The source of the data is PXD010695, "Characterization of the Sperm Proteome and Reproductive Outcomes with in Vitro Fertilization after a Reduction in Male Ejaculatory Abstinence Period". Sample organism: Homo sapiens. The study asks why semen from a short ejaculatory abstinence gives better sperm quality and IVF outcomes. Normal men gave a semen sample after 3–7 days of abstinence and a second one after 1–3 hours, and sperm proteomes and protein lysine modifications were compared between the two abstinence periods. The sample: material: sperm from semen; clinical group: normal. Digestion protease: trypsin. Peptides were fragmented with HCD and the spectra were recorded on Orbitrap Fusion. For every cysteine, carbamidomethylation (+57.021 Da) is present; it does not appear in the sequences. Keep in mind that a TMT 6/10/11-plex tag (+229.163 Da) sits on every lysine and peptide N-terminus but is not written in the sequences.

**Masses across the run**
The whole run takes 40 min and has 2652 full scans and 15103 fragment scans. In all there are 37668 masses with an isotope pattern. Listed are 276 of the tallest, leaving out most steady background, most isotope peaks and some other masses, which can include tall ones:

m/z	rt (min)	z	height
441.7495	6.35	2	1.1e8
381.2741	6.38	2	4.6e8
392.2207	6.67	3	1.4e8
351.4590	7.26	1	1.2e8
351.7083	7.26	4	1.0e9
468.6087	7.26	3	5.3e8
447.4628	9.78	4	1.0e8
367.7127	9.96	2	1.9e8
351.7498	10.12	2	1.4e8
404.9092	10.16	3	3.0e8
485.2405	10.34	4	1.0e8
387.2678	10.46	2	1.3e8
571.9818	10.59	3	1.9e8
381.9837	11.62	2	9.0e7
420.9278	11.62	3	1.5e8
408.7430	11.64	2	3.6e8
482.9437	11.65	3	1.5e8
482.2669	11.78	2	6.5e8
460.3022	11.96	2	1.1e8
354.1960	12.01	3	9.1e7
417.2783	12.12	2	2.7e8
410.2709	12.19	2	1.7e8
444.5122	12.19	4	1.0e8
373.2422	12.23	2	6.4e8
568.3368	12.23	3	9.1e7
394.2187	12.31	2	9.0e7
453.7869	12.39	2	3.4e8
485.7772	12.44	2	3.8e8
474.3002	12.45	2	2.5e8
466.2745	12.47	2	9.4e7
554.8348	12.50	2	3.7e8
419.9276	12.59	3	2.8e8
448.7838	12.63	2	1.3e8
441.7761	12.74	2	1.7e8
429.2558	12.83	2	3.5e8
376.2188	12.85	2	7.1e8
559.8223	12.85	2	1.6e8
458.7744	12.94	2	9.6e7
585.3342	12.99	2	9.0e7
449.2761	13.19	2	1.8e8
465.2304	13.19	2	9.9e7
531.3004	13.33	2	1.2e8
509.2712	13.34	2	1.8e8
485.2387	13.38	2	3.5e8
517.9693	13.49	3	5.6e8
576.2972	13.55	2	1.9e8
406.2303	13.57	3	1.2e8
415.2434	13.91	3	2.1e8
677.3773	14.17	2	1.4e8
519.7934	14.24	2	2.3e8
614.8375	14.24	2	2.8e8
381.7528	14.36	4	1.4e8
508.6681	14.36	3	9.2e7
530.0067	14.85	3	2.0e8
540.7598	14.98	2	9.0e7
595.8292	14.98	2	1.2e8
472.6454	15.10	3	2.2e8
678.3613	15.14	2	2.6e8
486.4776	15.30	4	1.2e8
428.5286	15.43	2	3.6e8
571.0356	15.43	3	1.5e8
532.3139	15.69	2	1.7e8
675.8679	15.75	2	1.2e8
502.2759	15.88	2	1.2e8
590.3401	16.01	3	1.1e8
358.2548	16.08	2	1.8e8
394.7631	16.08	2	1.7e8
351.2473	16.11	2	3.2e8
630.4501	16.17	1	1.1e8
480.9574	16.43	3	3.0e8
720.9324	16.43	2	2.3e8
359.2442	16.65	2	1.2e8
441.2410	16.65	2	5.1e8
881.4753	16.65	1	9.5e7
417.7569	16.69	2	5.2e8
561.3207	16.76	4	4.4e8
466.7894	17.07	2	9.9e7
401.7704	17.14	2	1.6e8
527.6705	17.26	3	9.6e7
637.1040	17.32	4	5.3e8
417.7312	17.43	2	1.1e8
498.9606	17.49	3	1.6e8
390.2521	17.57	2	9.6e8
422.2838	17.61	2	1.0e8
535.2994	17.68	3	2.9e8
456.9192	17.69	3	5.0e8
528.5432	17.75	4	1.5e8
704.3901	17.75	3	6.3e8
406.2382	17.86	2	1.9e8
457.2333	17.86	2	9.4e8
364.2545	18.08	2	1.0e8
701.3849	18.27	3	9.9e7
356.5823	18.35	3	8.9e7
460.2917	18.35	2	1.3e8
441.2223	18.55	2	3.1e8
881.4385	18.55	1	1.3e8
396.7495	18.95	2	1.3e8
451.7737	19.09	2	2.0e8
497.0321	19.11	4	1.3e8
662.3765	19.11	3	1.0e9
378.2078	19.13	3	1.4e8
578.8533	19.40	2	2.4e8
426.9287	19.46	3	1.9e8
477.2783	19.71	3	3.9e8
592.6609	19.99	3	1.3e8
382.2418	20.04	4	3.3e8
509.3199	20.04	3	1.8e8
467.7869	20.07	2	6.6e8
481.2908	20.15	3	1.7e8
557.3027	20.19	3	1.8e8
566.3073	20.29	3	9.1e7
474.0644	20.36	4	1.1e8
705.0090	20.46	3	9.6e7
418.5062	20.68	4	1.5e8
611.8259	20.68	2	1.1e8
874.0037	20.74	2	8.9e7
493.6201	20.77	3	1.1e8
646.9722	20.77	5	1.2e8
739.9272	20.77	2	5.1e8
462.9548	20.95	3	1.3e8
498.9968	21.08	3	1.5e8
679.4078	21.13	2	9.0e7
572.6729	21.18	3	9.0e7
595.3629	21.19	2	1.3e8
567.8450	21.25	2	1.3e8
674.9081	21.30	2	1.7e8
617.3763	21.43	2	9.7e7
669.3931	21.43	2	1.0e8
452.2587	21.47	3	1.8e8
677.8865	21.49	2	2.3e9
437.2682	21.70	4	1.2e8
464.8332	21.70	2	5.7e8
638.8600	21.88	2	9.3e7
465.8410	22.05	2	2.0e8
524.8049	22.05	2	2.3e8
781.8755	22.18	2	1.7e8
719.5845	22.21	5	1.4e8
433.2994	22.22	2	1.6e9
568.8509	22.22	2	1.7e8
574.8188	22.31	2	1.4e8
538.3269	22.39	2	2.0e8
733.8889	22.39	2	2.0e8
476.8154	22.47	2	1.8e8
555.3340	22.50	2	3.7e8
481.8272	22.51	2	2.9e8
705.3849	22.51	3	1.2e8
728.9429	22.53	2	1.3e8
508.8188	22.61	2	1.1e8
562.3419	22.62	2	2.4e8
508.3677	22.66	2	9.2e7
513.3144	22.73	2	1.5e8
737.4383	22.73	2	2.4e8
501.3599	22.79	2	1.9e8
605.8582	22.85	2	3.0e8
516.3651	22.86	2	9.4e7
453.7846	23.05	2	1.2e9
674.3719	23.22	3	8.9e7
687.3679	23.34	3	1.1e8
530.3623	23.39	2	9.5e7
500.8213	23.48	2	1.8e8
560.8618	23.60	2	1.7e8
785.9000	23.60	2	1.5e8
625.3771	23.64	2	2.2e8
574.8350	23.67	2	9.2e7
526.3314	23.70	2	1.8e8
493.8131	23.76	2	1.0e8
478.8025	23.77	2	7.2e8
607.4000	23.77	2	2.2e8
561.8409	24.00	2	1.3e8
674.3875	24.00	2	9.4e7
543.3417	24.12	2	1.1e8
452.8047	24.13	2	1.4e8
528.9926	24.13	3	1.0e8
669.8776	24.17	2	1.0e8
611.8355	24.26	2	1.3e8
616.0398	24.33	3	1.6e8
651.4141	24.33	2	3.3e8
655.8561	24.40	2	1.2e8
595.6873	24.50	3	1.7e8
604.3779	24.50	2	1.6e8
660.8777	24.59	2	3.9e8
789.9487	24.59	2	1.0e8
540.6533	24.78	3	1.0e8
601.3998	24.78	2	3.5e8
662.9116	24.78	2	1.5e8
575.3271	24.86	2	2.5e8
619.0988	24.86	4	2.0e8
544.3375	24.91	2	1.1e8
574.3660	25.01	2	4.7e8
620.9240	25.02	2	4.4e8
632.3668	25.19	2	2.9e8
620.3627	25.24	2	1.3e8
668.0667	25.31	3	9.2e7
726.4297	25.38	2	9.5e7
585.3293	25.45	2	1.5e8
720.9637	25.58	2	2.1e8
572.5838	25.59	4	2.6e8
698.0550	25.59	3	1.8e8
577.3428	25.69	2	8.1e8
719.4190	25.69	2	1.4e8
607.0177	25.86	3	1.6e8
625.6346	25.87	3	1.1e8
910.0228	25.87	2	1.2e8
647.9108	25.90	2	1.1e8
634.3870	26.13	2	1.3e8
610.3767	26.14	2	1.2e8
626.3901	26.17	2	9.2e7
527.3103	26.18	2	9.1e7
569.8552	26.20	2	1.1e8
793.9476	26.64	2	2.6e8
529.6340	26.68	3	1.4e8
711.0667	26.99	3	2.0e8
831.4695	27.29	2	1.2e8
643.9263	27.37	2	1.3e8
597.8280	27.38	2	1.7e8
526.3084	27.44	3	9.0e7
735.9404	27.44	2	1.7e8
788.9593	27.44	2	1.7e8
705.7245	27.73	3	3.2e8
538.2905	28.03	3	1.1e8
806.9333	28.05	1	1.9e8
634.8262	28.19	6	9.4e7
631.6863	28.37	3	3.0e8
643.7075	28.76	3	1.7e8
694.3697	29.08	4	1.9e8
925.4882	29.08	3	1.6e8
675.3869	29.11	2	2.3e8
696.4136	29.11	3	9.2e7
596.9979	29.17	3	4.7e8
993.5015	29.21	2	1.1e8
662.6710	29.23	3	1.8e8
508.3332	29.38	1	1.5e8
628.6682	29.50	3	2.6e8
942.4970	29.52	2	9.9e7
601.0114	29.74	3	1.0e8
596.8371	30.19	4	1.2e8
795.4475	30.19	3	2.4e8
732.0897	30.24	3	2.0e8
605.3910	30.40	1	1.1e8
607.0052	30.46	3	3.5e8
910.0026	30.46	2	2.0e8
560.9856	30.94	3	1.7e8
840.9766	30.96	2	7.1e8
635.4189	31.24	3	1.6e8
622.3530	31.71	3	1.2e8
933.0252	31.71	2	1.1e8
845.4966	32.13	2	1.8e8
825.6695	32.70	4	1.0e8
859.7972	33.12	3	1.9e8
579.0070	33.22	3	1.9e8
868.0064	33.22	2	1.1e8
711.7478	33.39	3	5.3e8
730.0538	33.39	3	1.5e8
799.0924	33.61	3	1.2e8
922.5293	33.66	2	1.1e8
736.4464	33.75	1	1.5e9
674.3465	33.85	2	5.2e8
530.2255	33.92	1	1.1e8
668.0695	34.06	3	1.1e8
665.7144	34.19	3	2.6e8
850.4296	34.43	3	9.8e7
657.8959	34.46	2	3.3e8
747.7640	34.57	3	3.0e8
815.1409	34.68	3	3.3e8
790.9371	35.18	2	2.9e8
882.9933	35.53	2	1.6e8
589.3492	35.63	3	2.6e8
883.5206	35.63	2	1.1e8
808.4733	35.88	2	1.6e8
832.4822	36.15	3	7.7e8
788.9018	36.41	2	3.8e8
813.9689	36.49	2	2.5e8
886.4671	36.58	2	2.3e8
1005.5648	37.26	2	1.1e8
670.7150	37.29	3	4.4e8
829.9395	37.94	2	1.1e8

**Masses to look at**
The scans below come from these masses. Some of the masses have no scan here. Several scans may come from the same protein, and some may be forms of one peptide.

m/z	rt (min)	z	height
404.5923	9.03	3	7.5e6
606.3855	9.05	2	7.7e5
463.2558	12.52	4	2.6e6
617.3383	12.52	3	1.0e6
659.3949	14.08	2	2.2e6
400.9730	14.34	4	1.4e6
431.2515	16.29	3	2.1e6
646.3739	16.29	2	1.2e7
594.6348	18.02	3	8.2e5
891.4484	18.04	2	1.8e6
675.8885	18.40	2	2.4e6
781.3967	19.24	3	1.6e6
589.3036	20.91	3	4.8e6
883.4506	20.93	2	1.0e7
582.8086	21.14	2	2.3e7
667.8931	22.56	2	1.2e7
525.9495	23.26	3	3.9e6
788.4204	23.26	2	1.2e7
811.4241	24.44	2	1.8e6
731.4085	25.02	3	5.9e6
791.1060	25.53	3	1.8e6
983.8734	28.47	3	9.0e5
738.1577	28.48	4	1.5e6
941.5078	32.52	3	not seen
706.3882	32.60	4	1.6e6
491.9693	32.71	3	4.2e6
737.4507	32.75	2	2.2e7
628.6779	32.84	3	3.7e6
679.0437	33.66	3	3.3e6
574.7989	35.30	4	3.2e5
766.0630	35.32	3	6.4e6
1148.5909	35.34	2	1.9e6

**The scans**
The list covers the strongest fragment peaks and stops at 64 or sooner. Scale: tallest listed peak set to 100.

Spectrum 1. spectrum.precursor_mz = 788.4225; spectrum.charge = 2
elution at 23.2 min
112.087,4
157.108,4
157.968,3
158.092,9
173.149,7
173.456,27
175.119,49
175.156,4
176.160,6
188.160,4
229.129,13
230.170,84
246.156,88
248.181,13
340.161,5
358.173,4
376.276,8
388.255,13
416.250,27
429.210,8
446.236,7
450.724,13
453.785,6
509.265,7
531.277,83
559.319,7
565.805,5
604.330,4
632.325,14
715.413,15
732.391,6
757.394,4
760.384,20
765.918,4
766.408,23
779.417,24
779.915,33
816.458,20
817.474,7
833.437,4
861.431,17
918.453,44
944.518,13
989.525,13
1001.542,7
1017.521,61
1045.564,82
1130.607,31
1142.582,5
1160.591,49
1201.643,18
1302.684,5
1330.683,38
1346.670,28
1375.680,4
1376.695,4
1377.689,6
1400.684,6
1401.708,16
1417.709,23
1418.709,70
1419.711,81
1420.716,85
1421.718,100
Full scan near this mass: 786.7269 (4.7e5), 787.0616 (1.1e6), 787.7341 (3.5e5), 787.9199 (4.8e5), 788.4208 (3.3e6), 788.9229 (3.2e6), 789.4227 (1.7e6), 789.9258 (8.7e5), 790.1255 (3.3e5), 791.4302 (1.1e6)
Ranked matches:
* WDTQTGVIAEAR (prob. 99%)
Protein: Dynein axonemal heavy chain 17 (DNAH17, Q9UFH2)
Assigned peaks: Imm-R-17 at 112.087, y1-18 at 157.108, y1-17 at 158.092, y1 at 175.119, y2-17 at 229.129, whole tag at 230.170, y2 at 246.156, y3-17 at 358.173, a1 at 388.255, b1 at 416.250, y4-17 at 429.210, y4 at 446.236, b2 at 531.277, y5 at 559.319, a3 at 604.330, b3 at 632.325, y7 at 715.413, a4 at 732.391, b4 at 760.384, precursor-18^2 at 779.417, precursor-18^2 M+1 at 779.915, y8 at 816.458, a5 at 833.437, b5 at 861.431, b6 at 918.453, y9 at 944.518, a7 at 989.525, b7 at 1017.521, y10 at 1045.564, b8 at 1130.607, y11-18 at 1142.582, y11 at 1160.591, b9 at 1201.643, a10 at 1302.684, b10 at 1330.683

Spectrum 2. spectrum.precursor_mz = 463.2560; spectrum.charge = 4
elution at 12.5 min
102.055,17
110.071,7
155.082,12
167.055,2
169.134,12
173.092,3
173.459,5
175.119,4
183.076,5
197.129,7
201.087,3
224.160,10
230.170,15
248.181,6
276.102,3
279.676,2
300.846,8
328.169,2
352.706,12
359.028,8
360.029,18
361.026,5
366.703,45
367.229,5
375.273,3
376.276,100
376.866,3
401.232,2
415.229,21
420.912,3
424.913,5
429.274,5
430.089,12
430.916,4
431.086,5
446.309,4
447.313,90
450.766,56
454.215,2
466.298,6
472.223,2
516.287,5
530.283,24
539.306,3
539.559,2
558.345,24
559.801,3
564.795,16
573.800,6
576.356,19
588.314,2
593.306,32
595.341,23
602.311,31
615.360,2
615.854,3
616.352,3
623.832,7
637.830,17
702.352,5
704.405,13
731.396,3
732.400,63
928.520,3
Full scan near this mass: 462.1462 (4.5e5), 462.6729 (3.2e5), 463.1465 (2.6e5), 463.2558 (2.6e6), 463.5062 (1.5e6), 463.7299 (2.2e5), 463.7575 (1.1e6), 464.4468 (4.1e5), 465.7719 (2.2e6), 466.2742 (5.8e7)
Ranked matches:
* HVEHPVMSGAEAK (prob. 99%)
Protein: Dynein axonemal heavy chain 17 (DNAH17, Q9UFH2)
Assigned peaks: Imm-E at 102.055, Imm-H at 110.071, int. PV-28 at 169.134, int. AE-28 at 173.092, int. AE-18 at 183.076, int. PV at 197.129, int. AE at 201.087, y2^2 at 224.160, whole tag at 230.170, int. MSG at 276.102, y3-18^2 at 279.676, int. PVM at 328.169, b4^2 at 366.703, b1 at 367.229, y1 at 376.276, b5^2 at 415.229, y2 at 447.313, b2 at 466.298, int. PVMSG at 472.223, b7^2 at 530.283, y3-18 at 558.345, b8-18^2 at 564.795, b8^2 at 573.800, y3 at 576.356, b9-18^2 at 593.306, b3 at 595.341, b9^2 at 602.311, b10^2 at 637.830, b11^2 at 702.352, a4 at 704.405, b4 at 732.400, b6 at 928.520

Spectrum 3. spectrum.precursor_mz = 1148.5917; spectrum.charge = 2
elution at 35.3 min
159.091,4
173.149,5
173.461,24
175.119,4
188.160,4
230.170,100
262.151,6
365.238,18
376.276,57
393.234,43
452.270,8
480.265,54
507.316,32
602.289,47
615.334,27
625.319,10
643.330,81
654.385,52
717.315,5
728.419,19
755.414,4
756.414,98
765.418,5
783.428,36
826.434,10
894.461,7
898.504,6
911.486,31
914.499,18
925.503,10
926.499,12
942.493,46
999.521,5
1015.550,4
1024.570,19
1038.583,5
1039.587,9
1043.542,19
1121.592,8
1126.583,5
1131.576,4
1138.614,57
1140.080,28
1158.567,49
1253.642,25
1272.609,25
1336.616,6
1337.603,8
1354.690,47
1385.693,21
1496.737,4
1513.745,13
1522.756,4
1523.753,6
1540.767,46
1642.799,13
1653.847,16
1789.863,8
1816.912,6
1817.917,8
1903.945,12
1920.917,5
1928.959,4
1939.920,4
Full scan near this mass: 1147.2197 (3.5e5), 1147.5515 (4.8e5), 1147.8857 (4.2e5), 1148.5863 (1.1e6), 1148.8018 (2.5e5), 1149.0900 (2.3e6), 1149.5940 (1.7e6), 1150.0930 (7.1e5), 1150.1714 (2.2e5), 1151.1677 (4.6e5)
Ranked matches:
* YSYLWTDNLQEFMK (prob. 99%)
Protein: Dynein axonemal heavy chain 17 (DNAH17, Q9UFH2)
Assigned peaks: Imm-W at 159.091, whole tag at 230.170, a1 at 365.238, y1 at 376.276, b1 at 393.234, a2 at 452.270, b2 at 480.265, y2 at 507.316, a3 at 615.334, b3-18 at 625.319, b3 at 643.330, y3 at 654.385, a4 at 728.419, b4 at 756.414, y4-18 at 765.418, y4 at 783.428, y5-17 at 894.461, y5 at 911.486, a5 at 914.499, b5 at 942.493, a6 at 1015.550, y6 at 1024.570, b6 at 1043.542, y7-17 at 1121.592, y7 at 1138.614, precursor-17^2 at 1140.080, b7 at 1158.567, y8 at 1253.642, b8 at 1272.609, y9 at 1354.690, b9 at 1385.693, b10-17 at 1496.737, b10 at 1513.745, y10-18 at 1522.756, y10-17 at 1523.753, y10 at 1540.767, b11 at 1642.799, y11 at 1653.847, b12 at 1789.863, y12 at 1816.912, y12 M+1 at 1817.917, y13 at 1903.945, b13 at 1920.917

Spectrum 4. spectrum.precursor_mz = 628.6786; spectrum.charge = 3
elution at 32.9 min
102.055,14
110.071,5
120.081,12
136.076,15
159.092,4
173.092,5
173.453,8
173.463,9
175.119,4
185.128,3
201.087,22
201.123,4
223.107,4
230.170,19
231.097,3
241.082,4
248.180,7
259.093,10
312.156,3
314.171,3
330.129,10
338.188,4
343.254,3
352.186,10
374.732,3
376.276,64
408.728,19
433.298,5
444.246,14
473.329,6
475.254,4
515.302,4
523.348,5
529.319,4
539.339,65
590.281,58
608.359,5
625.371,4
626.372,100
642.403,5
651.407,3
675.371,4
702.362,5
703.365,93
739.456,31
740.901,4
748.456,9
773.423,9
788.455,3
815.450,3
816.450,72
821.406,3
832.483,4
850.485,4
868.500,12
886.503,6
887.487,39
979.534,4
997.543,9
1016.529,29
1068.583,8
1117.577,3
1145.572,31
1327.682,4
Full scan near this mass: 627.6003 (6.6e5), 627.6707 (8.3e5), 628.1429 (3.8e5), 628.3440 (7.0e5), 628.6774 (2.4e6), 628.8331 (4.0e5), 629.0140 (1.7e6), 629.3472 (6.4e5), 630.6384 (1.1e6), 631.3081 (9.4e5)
Ranked matches:
* MNDIIAEELSYK (prob. 99%)
Protein: Sperm flagellar protein 2 (SPEF2, Q9C093)
Assigned peaks: Imm-E at 102.055, Imm-Y at 136.076, int. AE-28 at 173.092, int. IA at 185.128, int. AE at 201.087, int. LS at 201.123, whole tag at 230.170, int. EE-28 at 231.097, int. EE-18 at 241.082, int. EE at 259.093, int. IAE at 314.171, int. AEE at 330.129, y1 at 376.276, b2 at 475.254, y2 at 539.339, b3 at 590.281, y3-18 at 608.359, y3 at 626.372, a4 at 675.371, b4 at 703.365, y4 at 739.456, a5 at 788.455, b5 at 816.450, y5-18 at 850.485, y5 at 868.500, b6 at 887.487, y6-18 at 979.534, y6 at 997.543, b7 at 1016.529, y7 at 1068.583, a8 at 1117.577, b8 at 1145.572, b10-18 at 1327.682

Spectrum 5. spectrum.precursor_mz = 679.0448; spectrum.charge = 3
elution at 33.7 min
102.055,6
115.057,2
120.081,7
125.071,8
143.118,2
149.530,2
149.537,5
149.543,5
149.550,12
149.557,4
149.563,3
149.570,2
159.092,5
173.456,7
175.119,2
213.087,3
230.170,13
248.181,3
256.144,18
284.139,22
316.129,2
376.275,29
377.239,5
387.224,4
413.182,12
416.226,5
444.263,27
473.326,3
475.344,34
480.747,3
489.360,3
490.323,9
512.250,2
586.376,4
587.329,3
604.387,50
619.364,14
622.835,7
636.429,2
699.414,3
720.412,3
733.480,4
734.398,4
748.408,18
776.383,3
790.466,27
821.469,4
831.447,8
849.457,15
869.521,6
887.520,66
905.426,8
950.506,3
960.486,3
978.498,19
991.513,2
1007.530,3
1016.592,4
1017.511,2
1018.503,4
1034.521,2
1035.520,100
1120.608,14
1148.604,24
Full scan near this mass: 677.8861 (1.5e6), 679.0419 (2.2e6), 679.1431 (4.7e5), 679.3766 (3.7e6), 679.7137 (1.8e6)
Ranked matches:
* FLEETEGIPWEVK (prob. 99%)
Protein: Dynein axonemal heavy chain 17 (DNAH17, Q9UFH2)
Assigned peaks: Imm-E at 102.055, Imm-F at 120.081, Imm-W at 159.092, whole tag at 230.170, int. PW-28 at 256.144, int. PW at 284.139, int. WE at 316.129, y1 at 376.275, b1 at 377.239, y4-17^2 at 387.224, int. PWE at 413.182, y5^2 at 444.263, y2 at 475.344, b2 at 490.323, int. PWEV at 512.250, y3-18 at 586.376, y3 at 604.387, b3 at 619.364, a4 at 720.412, b4 at 748.408, y4 at 790.466, b5-18 at 831.447, b5 at 849.457, y5 at 887.520, a6 at 950.506, b6-18 at 960.486, b6 at 978.498, a7 at 1007.530, b7-18 at 1017.511, b7 at 1035.520, a8 at 1120.608, b8 at 1148.604

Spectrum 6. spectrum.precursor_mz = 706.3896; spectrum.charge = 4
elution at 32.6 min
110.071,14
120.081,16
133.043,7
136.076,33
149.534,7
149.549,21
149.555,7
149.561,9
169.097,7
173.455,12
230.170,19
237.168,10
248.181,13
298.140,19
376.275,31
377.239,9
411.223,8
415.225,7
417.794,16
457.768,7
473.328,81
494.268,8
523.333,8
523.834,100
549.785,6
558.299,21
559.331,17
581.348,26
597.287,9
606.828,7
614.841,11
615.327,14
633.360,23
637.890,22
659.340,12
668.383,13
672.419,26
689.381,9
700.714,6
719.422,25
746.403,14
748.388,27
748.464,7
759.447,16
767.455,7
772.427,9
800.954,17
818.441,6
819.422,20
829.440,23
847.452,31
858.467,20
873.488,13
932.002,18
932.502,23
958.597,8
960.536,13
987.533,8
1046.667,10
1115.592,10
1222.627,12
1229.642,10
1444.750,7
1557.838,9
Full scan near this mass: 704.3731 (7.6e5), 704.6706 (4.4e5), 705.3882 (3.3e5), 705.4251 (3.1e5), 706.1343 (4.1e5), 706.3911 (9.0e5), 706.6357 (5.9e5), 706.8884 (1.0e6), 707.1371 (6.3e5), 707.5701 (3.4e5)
Ranked matches:
* FPSQGTIFDYYIDPDTKK (prob. 99%)
Protein: Dynein axonemal heavy chain 17 (DNAH17, Q9UFH2)
Assigned peaks: Imm-F at 120.081, Imm-Y at 136.076, whole tag at 230.170, y1 at 376.275, b1 at 377.239, y3^2 at 417.794, y5^2 at 523.834, y6^2 at 581.348, y7^2 at 637.890, b4 at 689.381, y8^2 at 719.422, b5 at 746.403, y9^2 at 800.954, b6-18 at 829.440, b6 at 847.452, y10^2 at 858.467, y11^2 at 932.002, y11^2 M+1 at 932.502, b7 at 960.536, y5 at 1046.667, b9 at 1222.627

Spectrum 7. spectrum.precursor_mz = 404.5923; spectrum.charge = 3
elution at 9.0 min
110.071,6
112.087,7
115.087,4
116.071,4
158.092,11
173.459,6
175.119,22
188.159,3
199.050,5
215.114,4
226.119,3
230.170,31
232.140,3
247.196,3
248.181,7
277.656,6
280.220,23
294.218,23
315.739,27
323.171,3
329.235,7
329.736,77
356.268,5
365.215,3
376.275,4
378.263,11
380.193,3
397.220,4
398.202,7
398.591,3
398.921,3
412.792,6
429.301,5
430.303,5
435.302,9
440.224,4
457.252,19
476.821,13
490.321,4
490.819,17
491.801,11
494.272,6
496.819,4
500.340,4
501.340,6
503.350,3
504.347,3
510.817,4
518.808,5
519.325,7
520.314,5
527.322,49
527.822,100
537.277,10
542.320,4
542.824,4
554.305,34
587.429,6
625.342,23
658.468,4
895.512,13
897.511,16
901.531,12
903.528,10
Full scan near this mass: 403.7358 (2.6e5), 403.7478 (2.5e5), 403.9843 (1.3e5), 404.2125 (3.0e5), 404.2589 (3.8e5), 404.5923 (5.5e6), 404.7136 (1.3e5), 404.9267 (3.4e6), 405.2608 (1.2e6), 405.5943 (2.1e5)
Ranked matches:
* KAPPQGR (prob. 98%)
Protein: Vesicle-fusing ATPase (NSF, P46459)
Assigned peaks: Imm-R-17 at 112.087, y1-17 at 158.092, y1 at 175.119, y2-17 at 215.114, whole tag at 230.170, y2 at 232.140, y5^2 at 277.656, b1^2 at 294.218, int. PPQ at 323.171, b2^2 at 329.736, b3^2 at 378.263, int. PPQG at 380.193, precursor-18^3 at 398.591, precursor-17^3 at 398.921, y4-17 at 440.224, y4 at 457.252, b5^2 at 490.819, b6-17^2 at 510.817, b6^2 at 519.325, y5-17 at 537.277, y5 at 554.305, b1 at 587.429, y6 at 625.342, b2 at 658.468

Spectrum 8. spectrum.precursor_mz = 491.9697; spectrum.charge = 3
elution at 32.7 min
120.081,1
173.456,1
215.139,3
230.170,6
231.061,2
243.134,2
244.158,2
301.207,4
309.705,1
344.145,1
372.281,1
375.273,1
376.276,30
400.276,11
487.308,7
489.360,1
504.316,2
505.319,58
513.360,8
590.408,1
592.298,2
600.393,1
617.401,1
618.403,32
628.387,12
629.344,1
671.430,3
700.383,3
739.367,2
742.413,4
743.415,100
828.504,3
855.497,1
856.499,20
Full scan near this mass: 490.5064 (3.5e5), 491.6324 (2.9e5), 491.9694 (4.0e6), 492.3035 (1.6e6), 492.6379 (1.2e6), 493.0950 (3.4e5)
Ranked matches:
* AVLDDILEK (prob. 99%)
Protein: Dynein axonemal heavy chain 17 (DNAH17, Q9UFH2)
Assigned peaks: int. LE-28 at 215.139, whole tag at 230.170, int. DD at 231.061, int. LE at 243.134, y2-18^2 at 244.158, b1 at 301.207, y3^2 at 309.705, int. LDD at 344.145, a2 at 372.281, y1 at 376.276, b2 at 400.276, y2-18 at 487.308, y2 at 505.319, b3 at 513.360, y3-18 at 600.393, y3 at 618.403, b4 at 628.387, b5 at 743.415, y5-18 at 828.504, b6 at 856.499

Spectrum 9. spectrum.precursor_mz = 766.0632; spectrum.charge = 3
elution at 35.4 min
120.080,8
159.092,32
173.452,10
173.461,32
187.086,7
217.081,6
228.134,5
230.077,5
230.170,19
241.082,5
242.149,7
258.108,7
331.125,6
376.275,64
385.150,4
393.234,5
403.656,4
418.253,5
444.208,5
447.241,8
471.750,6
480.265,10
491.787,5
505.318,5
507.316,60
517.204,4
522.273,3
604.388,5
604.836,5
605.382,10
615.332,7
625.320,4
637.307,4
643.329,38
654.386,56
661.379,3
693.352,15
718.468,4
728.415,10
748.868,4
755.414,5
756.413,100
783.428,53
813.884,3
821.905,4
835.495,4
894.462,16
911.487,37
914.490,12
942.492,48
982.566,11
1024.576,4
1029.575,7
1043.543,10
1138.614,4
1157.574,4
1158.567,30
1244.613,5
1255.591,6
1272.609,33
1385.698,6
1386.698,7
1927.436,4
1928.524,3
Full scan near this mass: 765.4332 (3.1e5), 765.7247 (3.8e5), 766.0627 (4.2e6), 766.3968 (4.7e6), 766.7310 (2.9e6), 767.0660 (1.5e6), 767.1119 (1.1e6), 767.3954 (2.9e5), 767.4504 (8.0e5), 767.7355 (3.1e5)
Same neutral mass as scan 3, at another charge and at about the same time. Shared peaks include that scan's b9, y1, y2, y3, y4, y5, y6 and y7.
Ranked matches:
* YSYLWTDNLQEFMK (prob. 99%)
Protein: Dynein axonemal heavy chain 17 (DNAH17, Q9UFH2)
Assigned peaks: Imm-F at 120.080, Imm-W at 159.092, int. TD at 217.081, int. NL at 228.134, int. DN at 230.077, whole tag at 230.170, int. LQ at 242.149, int. QE at 258.108, int. TDN at 331.125, y1 at 376.275, b1 at 393.234, int. TDNL at 444.208, y5-18^2 at 447.241, b2 at 480.265, y2 at 507.316, int. WTDN at 517.204, a3 at 615.332, b3-18 at 625.320, b3 at 643.329, y3 at 654.386, a4 at 728.415, b4 at 756.413, y4 at 783.428, y5-17 at 894.462, y5 at 911.487, b5 at 942.492, y6 at 1024.576, b6 at 1043.543, y7 at 1138.614, b7 at 1158.567, a8 at 1244.613, b8-17 at 1255.591, b8 at 1272.609, b9 at 1385.698, b9 M+1 at 1386.698

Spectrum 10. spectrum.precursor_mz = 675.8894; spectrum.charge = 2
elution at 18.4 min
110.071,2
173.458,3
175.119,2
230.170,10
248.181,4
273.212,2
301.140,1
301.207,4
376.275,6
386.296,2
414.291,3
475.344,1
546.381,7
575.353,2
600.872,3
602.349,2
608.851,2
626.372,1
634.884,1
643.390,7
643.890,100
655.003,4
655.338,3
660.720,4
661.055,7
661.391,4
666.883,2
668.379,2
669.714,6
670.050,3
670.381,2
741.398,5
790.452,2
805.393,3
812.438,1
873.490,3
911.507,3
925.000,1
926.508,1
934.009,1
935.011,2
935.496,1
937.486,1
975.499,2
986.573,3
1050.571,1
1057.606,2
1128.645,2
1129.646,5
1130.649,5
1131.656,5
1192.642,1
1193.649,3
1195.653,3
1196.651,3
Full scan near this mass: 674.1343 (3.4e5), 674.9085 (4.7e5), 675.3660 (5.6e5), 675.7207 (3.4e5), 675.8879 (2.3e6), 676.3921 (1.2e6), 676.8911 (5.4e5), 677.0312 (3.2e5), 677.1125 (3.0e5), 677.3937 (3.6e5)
Ranked matches:
* ALM(ox)EDAVK (prob. 99%)
Protein: Dynein axonemal heavy chain 17 (DNAH17, Q9UFH2)
Assigned peaks: whole tag at 230.170, a1 at 273.212, b1 at 301.207, y1 at 376.275, a2 at 386.296, b2 at 414.291, y2 at 475.344, y3 at 546.381, b4-64 at 626.372, precursor-64^2 at 643.890, precursor-18^2 at 666.883, b5-64 at 741.398, y5 at 790.452, b5 at 805.393, b6-64 at 812.438, y6-64 at 873.490, b7-64 at 911.507, y6 at 937.486, b7 at 975.499, y7-64 at 986.573, y7 at 1050.571

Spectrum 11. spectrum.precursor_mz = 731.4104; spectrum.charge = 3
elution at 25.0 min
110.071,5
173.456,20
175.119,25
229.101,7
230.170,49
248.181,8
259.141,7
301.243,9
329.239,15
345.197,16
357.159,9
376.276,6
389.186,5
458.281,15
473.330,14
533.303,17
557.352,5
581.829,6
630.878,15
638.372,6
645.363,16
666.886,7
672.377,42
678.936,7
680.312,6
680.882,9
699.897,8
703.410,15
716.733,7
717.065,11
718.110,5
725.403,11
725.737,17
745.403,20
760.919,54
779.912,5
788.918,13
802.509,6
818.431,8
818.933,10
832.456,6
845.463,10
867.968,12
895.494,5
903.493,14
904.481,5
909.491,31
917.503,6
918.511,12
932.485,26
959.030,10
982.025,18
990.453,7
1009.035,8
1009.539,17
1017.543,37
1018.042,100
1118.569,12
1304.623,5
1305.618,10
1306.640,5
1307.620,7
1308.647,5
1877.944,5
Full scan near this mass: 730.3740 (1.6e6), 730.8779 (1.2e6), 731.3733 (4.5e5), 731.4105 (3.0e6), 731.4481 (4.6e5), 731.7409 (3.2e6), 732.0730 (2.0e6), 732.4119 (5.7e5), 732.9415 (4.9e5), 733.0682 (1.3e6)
Ranked matches:
* VEVDMEKAESLQVTR (prob. 90%)
Protein: Vesicle-fusing ATPase (NSF, P46459)
Assigned peaks: y1 at 175.119, whole tag at 230.170, y2-17 at 259.141, a1 at 301.243, b1 at 329.239, b2 at 458.281, b3 at 557.352, y9^2 at 630.878, b7^2 at 645.363, b4 at 672.377, b8^2 at 680.882, y6 at 703.410, precursor-18^3 at 725.403, precursor-17^3 at 725.737, b9^2 at 745.403, y11^2 at 760.919, b10-18^2 at 779.912, b10^2 at 788.918, y12^2 at 818.431, y12^2 M+1 at 818.933, y7 at 832.456, b11^2 at 845.463, y13^2 at 867.968, y8 at 903.493, b12^2 at 909.491, y14^2 at 932.485, b13^2 at 959.030

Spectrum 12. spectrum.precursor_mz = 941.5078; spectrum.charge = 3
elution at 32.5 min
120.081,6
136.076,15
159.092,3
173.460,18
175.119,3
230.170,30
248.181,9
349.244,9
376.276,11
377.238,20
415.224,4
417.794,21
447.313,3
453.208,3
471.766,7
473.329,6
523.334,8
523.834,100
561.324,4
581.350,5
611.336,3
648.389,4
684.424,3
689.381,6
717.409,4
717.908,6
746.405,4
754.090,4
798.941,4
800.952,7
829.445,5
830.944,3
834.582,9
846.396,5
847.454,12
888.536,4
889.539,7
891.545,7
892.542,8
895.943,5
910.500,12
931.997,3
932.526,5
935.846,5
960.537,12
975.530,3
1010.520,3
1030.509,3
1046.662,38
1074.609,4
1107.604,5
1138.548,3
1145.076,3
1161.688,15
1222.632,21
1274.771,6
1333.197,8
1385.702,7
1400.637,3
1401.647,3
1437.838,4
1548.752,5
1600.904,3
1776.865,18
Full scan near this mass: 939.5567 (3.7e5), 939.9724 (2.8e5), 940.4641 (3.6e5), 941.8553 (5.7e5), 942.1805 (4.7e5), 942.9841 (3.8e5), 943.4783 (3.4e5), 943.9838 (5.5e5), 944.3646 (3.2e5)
The same neutral mass as scan 6, at another charge and at about the same time. Recurring here: that scan's b9, y1, y3^2, y5, y5^2, y6^2, y9^2 and y11^2.
Ranked matches:
* FPSQGTIFDYYIDPDTKK (prob. 90%)
Protein: Dynein axonemal heavy chain 17 (DNAH17, Q9UFH2)
Assigned peaks: Imm-F at 120.081, Imm-Y at 136.076, whole tag at 230.170, a1 at 349.244, y1 at 376.276, b1 at 377.238, y3^2 at 417.794, y5^2 at 523.834, b3 at 561.324, y6^2 at 581.350, b4 at 689.381, b5 at 746.405, y9^2 at 800.952, b6-18 at 829.445, y3 at 834.582, b6 at 847.454, y11^2 at 931.997, precursor-17^3 at 935.846, b7 at 960.537, y5 at 1046.662, b8 at 1107.604, y6 at 1161.688, b9 at 1222.632, y7 at 1274.771, b10 at 1385.702, y8 at 1437.838, b11 at 1548.752, y9 at 1600.904, b13 at 1776.865

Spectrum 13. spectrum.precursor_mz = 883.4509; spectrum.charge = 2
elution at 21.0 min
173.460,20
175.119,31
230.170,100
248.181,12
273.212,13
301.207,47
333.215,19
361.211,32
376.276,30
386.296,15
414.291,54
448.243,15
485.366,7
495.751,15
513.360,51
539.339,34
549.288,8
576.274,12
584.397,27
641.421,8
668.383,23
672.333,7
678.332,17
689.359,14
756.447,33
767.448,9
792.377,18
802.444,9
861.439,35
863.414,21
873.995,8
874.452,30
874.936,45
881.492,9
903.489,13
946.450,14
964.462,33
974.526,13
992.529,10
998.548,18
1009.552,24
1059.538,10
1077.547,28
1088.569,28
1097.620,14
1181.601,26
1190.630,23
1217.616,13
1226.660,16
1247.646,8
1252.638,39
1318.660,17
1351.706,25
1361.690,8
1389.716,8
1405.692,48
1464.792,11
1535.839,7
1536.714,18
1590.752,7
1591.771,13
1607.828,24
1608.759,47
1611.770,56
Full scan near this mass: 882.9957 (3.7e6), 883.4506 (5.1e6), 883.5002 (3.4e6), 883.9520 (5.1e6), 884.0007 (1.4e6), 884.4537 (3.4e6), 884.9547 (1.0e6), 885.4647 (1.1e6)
Ranked matches:
* MSTENATILGNTER (prob. 99%)
Protein: Dynein axonemal heavy chain 17 (DNAH17, Q9UFH2)
Assigned peaks: y1 at 175.119, whole tag at 230.170, a1 at 333.215, b1 at 361.211, b2 at 448.243, b3 at 549.288, y5 at 576.274, y6-17 at 672.333, b4 at 678.332, y6 at 689.359, b5 at 792.377, y7 at 802.444, b6 at 863.414, precursor-18^2 at 874.452, precursor-17^2 at 874.936, y8 at 903.489, b7-18 at 946.450, b7 at 964.462, y9 at 974.526, b8-18 at 1059.538, b8 at 1077.547, y10 at 1088.569, b9 at 1190.630, y11 at 1217.616, b10 at 1247.646, y12 at 1318.660, b11 at 1361.690, y13 at 1405.692, b13 at 1591.771

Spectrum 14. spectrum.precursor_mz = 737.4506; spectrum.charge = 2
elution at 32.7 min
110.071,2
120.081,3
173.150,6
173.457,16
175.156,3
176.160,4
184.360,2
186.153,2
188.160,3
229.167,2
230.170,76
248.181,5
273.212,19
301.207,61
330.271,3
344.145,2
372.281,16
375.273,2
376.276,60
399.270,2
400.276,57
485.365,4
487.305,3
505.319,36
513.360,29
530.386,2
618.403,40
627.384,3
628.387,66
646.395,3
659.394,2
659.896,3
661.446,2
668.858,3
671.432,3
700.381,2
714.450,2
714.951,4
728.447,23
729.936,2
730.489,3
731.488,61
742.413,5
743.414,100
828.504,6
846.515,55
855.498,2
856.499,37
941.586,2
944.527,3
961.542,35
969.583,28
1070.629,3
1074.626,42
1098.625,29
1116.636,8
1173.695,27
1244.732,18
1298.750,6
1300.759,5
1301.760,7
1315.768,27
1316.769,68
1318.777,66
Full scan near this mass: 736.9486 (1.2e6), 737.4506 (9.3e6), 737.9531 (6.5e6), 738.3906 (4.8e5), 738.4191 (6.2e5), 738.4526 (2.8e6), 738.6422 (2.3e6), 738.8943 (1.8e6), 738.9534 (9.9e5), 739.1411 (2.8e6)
Same neutral mass as scan 8, in a different charge state and at about the same time. Shared peaks include scan 8's b2, b3, b4, b5, b6, y1, y2 and y3.
Ranked matches:
* AVLDDILEK (prob. 99%)
Protein: Dynein axonemal heavy chain 17 (DNAH17, Q9UFH2)
Assigned peaks: whole tag at 230.170, a1 at 273.212, b1 at 301.207, int. LDD at 344.145, a2 at 372.281, y1 at 376.276, b2 at 400.276, a3 at 485.365, y2-18 at 487.305, y2 at 505.319, b3 at 513.360, y3 at 618.403, b4 at 628.387, precursor-18^2 at 728.447, y4 at 731.488, b5 at 743.414, y5-18 at 828.504, y5 at 846.515, b6 at 856.499, a7 at 941.586, y6 at 961.542, b7 at 969.583, a8 at 1070.629, y7 at 1074.626, b8 at 1098.625, y8 at 1173.695

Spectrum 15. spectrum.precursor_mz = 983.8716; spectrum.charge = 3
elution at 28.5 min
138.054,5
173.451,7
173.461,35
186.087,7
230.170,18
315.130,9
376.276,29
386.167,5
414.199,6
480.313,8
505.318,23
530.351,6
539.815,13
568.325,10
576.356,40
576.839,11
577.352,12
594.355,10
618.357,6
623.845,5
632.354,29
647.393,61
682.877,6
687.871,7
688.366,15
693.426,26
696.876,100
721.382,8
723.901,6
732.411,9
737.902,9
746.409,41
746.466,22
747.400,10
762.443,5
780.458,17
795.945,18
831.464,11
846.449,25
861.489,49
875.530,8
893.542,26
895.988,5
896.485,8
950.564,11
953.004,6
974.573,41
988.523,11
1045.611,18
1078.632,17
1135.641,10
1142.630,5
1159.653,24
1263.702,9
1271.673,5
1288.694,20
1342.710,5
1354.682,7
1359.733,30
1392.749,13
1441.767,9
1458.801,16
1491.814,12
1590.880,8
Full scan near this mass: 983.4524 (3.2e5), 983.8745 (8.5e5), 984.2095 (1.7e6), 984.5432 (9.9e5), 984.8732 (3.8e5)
Ranked matches:
* LHNVSLGQGQEVVAENALDVAAEK (prob. 99%)
Protein: Dynein axonemal heavy chain 17 (DNAH17, Q9UFH2)
Assigned peaks: int. GQ at 186.087, whole tag at 230.170, int. GQE at 315.130, y1 at 376.276, int. AENA at 386.167, int. GQEV at 414.199, b2 at 480.313, y2 at 505.318, b8^2 at 539.815, b9^2 at 568.325, y3 at 576.356, b3 at 594.355, b10-17^2 at 623.845, b10^2 at 632.354, y4 at 647.393, b11-18^2 at 687.871, b11-17^2 at 688.366, b4 at 693.426, b11^2 at 696.876, b12-17^2 at 737.902, b12^2 at 746.409, y5 at 746.466, b5-18 at 762.443, b5 at 780.458, b13^2 at 795.945, b14^2 at 831.464, y6 at 861.489, b6-18 at 875.530, b6 at 893.542, b15^2 at 895.988, b15^2 M+1 at 896.485, b7 at 950.564, b16^2 at 953.004, y7 at 974.573, b17^2 at 988.523, y8 at 1045.611, b8 at 1078.632, b9 at 1135.641, y9-17 at 1142.630, y9 at 1159.653, b10 at 1263.702, y10-17 at 1271.673, y10 at 1288.694, y11-17 at 1342.710, y11 at 1359.733, b11 at 1392.749, y12-17 at 1441.767, y12 at 1458.801, b12 at 1491.814, b13 at 1590.880

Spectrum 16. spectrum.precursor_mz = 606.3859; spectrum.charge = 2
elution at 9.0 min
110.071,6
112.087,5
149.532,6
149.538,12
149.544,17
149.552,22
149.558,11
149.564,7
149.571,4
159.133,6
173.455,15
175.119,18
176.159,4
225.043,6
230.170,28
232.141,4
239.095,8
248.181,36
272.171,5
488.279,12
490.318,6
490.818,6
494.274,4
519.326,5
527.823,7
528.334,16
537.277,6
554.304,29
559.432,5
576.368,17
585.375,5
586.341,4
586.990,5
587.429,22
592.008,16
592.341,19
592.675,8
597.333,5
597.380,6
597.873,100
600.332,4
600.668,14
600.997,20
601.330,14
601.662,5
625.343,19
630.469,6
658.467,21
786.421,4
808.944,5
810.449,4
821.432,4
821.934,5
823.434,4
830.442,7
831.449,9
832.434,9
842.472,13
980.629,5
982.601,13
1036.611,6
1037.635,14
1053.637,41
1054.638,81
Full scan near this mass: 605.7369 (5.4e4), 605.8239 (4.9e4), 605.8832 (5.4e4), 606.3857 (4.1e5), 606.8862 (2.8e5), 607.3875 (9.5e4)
The same neutral mass as scan 7, in a different charge state and at about the same time. Recurring here: that scan's b1, b2, b5^2, b6^2, y1, y2, y5 and y6.
Ranked matches:
* KAPPQGR (prob. 90%)
Protein: Vesicle-fusing ATPase (NSF, P46459)
Assigned peaks: Imm-R-17 at 112.087, y1 at 175.119, whole tag at 230.170, y2 at 232.141, b5^2 at 490.818, b6^2 at 519.326, y5-17 at 537.277, y5 at 554.304, a1 at 559.432, b1 at 587.429, precursor-18^2 at 597.380, precursor-17^2 at 597.873, y6 at 625.343, a2 at 630.469, b2 at 658.467, b5 at 980.629

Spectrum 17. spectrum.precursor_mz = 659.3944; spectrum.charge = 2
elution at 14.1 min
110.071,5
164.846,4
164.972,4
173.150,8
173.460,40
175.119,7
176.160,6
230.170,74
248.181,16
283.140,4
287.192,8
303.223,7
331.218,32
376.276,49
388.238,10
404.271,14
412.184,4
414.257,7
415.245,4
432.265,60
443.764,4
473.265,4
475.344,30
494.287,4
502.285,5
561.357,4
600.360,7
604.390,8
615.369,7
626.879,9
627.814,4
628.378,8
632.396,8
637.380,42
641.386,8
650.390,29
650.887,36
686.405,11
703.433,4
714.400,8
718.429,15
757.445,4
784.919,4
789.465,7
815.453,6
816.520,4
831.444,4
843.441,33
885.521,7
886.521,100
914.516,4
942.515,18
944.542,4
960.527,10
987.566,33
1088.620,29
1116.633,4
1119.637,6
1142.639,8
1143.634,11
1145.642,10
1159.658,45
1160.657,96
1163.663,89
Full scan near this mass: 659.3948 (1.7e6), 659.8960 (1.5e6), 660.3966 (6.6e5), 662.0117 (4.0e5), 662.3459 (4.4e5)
Ranked matches:
* TTPANEVK (prob. 99%)
Protein: Dynein axonemal heavy chain 17 (DNAH17, Q9UFH2)
Assigned peaks: whole tag at 230.170, int. PAN at 283.140, a1 at 303.223, b1 at 331.218, y1 at 376.276, a2 at 404.271, int. PANE at 412.184, b2-18 at 414.257, b2 at 432.265, y6^2 at 443.764, y2 at 475.344, y7^2 at 494.287, b4 at 600.360, y3 at 604.390, precursor-18^2 at 650.390, precursor-18^2 M+1 at 650.887, a5 at 686.405, b5 at 714.400, y4 at 718.429, y5 at 789.465, b6 at 843.441, y6 at 886.521, a7 at 914.516, b7 at 942.515, y7 at 987.566

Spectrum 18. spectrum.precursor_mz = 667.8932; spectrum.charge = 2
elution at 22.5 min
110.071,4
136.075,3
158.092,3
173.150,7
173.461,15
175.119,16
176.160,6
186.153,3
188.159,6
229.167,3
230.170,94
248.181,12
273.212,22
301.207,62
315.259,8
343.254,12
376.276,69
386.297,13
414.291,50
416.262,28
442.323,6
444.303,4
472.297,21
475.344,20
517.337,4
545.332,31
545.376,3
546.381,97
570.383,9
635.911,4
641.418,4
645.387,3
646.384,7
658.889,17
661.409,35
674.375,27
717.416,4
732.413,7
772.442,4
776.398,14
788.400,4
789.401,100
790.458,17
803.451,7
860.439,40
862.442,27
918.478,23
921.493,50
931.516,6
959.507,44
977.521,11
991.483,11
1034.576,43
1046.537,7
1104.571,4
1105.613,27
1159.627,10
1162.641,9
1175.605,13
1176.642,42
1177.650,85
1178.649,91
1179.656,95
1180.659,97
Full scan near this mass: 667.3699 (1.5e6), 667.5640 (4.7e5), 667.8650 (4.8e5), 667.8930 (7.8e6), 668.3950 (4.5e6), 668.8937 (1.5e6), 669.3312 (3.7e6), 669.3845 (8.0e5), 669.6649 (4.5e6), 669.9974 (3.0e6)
Compared with scan 10, the neutral mass is about 15.99 Da lighter. Recurring here: that scan's b1, b2, y1, y2, y3 and y5. Shifted by that mass: scan 10's b5 to 789.401, b7 to 959.507, y6 to 921.493, y7 to 1034.576.
Ranked matches:
* ALMEDAVK (prob. 99%)
Protein: Dynein axonemal heavy chain 17 (DNAH17, Q9UFH2)
Assigned peaks: whole tag at 230.170, a1 at 273.212, b1 at 301.207, y1 at 376.276, a2 at 386.297, b2 at 414.291, y2 at 475.344, a3 at 517.337, b3 at 545.332, y3 at 546.381, a4 at 646.384, precursor-18^2 at 658.889, y4 at 661.409, b4 at 674.375, y5-18 at 772.442, b5 at 789.401, y5 at 790.458, b6 at 860.439, y6 at 921.493, a7 at 931.516, b7 at 959.507, y7 at 1034.576

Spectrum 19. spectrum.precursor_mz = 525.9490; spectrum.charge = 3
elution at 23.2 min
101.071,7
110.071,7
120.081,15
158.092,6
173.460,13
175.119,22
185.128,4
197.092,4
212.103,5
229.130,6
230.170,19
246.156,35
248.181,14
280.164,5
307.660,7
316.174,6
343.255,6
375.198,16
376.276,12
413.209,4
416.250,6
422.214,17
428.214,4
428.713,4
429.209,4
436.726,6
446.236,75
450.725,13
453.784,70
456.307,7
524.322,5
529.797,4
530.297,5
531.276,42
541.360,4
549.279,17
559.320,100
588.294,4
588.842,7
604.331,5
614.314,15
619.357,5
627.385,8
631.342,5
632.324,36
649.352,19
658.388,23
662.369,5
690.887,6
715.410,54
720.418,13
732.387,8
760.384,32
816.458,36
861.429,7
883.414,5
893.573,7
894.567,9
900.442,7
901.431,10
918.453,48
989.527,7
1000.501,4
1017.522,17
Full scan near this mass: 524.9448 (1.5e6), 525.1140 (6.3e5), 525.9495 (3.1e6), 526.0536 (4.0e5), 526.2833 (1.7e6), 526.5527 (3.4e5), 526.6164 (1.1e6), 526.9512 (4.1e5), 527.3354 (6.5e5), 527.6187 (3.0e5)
The same neutral mass as scan 1, at another charge and at about the same time. Recurring here: that scan's b6, b7, y1, y2, y4, y5, y7 and y8.
Ranked matches:
* WDTQTGVIAEAR (prob. 99%)
Protein: Dynein axonemal heavy chain 17 (DNAH17, Q9UFH2)
Assigned peaks: Imm-Q at 101.071, y1-17 at 158.092, y1 at 175.119, int. IA at 185.128, y2-17 at 229.130, whole tag at 230.170, y2 at 246.156, y5^2 at 280.164, y3 at 375.198, b1 at 416.250, y4-17 at 429.209, y4 at 446.236, b2 at 531.276, y5 at 559.320, a3 at 604.331, b3-18 at 614.314, b3 at 632.324, y6 at 658.388, y7 at 715.410, a4 at 732.387, b4 at 760.384, y8 at 816.458, b5 at 861.429, b6-18 at 900.442, b6-17 at 901.431, b6 at 918.453, a7 at 989.527, b7-17 at 1000.501, b7 at 1017.522

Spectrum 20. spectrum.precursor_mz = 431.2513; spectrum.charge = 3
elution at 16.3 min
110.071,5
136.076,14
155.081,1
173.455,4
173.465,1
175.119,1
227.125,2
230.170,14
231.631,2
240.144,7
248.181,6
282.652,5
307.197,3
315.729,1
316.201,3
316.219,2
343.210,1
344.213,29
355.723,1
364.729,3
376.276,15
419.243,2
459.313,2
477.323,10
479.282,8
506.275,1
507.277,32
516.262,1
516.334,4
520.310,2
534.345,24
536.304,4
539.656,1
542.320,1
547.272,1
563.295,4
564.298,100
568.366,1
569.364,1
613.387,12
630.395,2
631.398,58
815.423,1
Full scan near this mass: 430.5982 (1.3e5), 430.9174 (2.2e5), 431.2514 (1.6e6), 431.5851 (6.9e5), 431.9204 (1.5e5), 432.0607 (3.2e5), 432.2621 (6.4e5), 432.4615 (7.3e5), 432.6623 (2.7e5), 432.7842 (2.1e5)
Ranked matches:
* NYGPPGTK (prob. 99%)
Protein: Dynein axonemal heavy chain 17 (DNAH17, Q9UFH2)
Assigned peaks: Imm-Y at 136.076, int. GP at 155.081, whole tag at 230.170, y4-18^2 at 307.197, y4^2 at 316.201, a1 at 316.219, b1 at 344.213, y5-18^2 at 355.723, y5^2 at 364.729, y1 at 376.276, y2-18 at 459.313, y2 at 477.323, a2 at 479.282, b2 at 507.277, y3-18 at 516.334, y3 at 534.345, a3 at 536.304, b3-17 at 547.272, b3 at 564.298, y4-18 at 613.387, y4 at 631.398, b6 at 815.423

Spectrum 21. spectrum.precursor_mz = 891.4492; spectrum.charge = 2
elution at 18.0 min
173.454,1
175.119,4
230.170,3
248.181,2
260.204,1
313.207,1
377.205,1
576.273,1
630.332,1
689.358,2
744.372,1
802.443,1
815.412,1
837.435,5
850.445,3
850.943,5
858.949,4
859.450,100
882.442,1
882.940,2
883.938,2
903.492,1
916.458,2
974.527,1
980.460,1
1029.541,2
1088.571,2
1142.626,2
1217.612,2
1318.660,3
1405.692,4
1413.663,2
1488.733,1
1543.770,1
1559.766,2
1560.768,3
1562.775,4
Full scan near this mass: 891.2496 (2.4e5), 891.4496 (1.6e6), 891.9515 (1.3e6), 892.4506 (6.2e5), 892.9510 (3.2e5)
Against scan 13, the neutral mass is about 16.00 Da heavier. Shared peaks include scan 13's y6, y7, y8, y9, y10, y11, y12 and y13. Moved by the same mass: that scan's b1 to 377.205, b7 to 980.460.
Ranked matches:
* M(ox)STENATILGNTER (prob. 99%)
Protein: Dynein axonemal heavy chain 17 (DNAH17, Q9UFH2)
Assigned peaks: y1 at 175.119, whole tag at 230.170, b1 at 377.205, y5 at 576.273, b4-64 at 630.332, y6 at 689.358, b5-64 at 744.372, y7 at 802.443, b6-64 at 815.412, precursor-64^2 at 859.450, precursor-18^2 at 882.442, precursor-17^2 at 882.940, y8 at 903.492, b7-64 at 916.458, y9 at 974.527, b7 at 980.460, b8-64 at 1029.541, y10 at 1088.571, b9-64 at 1142.626, y11 at 1217.612, y12 at 1318.660, y13 at 1405.692

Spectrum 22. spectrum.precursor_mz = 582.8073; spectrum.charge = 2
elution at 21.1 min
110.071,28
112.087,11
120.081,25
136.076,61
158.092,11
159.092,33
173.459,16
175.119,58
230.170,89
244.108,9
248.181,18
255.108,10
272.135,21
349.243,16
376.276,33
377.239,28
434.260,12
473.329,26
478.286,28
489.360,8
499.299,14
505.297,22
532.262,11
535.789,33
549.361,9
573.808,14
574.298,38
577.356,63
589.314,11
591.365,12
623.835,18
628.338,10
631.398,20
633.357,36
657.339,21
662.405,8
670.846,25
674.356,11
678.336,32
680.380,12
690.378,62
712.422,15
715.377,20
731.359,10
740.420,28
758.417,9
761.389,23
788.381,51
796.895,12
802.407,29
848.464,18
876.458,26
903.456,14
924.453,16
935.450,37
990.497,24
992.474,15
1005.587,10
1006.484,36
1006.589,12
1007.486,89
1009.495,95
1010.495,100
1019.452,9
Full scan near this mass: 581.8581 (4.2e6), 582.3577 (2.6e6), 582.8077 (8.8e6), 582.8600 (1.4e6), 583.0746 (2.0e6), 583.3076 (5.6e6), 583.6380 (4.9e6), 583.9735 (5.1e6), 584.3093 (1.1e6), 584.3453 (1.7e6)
Ranked matches:
* FGAQGWNR (prob. 99%)
Protein: Dynein axonemal heavy chain 17 (DNAH17, Q9UFH2)
Assigned peaks: Imm-R-17 at 112.087, Imm-F at 120.081, y1-17 at 158.092, Imm-W at 159.092, y1 at 175.119, whole tag at 230.170, y2-17 at 272.135, a1 at 349.243, b1 at 377.239, b2 at 434.260, b3 at 505.297, y4 at 532.262, precursor-18^2 at 573.808, precursor-17^2 at 574.298, b4 at 633.357, b5 at 690.378, y6 at 731.359, y7 at 788.381, a6 at 848.464, b6 at 876.458, b7 at 990.497

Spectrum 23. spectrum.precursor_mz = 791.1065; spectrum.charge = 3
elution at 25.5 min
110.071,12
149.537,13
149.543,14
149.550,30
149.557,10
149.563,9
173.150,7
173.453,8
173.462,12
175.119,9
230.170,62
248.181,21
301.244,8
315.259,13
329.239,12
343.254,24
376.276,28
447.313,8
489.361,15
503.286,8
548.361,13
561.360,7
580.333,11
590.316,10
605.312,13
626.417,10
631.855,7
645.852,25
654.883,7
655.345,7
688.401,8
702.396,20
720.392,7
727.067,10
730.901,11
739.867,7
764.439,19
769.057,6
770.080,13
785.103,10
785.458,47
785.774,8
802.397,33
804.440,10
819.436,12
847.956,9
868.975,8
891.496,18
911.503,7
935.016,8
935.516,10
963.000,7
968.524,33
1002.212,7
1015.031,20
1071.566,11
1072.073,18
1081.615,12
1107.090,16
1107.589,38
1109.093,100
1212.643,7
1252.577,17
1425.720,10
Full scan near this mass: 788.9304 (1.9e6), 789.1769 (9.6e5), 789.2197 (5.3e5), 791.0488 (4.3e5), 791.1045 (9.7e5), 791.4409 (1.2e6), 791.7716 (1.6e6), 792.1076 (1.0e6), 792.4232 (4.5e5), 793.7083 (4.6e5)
Ranked matches:
* ICSPDKMIGFSETAK (prob. 99%)
Protein: Vesicle-fusing ATPase (NSF, P46459)
Assigned peaks: whole tag at 230.170, a1 at 315.259, b1 at 343.254, y1 at 376.276, y2 at 447.313, b2 at 503.286, y3 at 548.361, b6^2 at 580.333, b3 at 590.316, b7^2 at 645.852, b8^2 at 702.396, b9^2 at 730.901, y5 at 764.439, precursor-18^3 at 785.103, y10^2 at 785.458, b5 at 802.397, b10^2 at 804.440, b11^2 at 847.956, y12^2 at 891.496, y6 at 911.503, y13^2 at 935.016, y13^2 M+1 at 935.516, b13^2 at 963.000, y7 at 968.524, y14^2 at 1015.031, y8 at 1081.615, y9 at 1212.643

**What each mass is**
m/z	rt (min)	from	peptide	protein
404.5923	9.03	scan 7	KAPPQGR	NSF
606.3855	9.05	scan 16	KAPPQGR	NSF
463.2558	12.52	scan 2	HVEHPVMSGAEAK	DNAH17
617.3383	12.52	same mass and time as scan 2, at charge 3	HVEHPVMSGAEAK	DNAH17
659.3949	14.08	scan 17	TTPANEVK	DNAH17
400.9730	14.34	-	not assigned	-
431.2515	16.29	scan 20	NYGPPGTK	DNAH17
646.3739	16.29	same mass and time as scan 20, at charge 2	NYGPPGTK	DNAH17
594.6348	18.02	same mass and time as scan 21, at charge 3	M(ox)STENATILGNTER	DNAH17
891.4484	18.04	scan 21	M(ox)STENATILGNTER	DNAH17
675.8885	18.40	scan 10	ALM(ox)EDAVK	DNAH17
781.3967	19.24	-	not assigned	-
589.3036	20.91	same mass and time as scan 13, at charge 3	MSTENATILGNTER	DNAH17
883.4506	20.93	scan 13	MSTENATILGNTER	DNAH17
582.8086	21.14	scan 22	FGAQGWNR	DNAH17
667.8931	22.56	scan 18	ALMEDAVK	DNAH17
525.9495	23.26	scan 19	WDTQTGVIAEAR	DNAH17
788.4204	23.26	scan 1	WDTQTGVIAEAR	DNAH17
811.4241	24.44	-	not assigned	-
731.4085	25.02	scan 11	VEVDMEKAESLQVTR	NSF
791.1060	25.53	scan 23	ICSPDKMIGFSETAK	NSF
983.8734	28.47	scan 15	LHNVSLGQGQEVVAENALDVAAEK	DNAH17
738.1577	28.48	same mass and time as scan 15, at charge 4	LHNVSLGQGQEVVAENALDVAAEK	DNAH17
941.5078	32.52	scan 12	FPSQGTIFDYYIDPDTKK	DNAH17
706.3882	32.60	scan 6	FPSQGTIFDYYIDPDTKK	DNAH17
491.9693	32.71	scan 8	AVLDDILEK	DNAH17
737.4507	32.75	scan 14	AVLDDILEK	DNAH17
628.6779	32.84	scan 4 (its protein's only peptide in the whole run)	MNDIIAEELSYK	SPEF2 (rests on one peptide)
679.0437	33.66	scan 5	FLEETEGIPWEVK	DNAH17
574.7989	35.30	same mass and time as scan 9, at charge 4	YSYLWTDNLQEFMK	DNAH17
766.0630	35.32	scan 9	YSYLWTDNLQEFMK	DNAH17
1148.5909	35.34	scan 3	YSYLWTDNLQEFMK	DNAH17

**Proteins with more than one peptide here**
- Scans 1, 2, 3, 5, 6, 8, 9, 10, 12, 13, 14, 15, 17, 18, 19, 20, 21 and 22: 12 peptides of Dynein axonemal heavy chain 17 (DNAH17, Q9UFH2). These scans cover residues 608-620, 990-1003, 1529-1536, 2388-2405, 2508-2515, 2972-2984, 3424-3437, 3693-3700, 3905-3928, 4043-4050, 4199-4207 and 4384-4395 of its 4462 residues.
- Scans 7, 11, 16 and 23: 3 peptides of Vesicle-fusing ATPase (NSF, P46459). These scans cover residues 463-477, 567-581 and 632-638 of its 744 residues.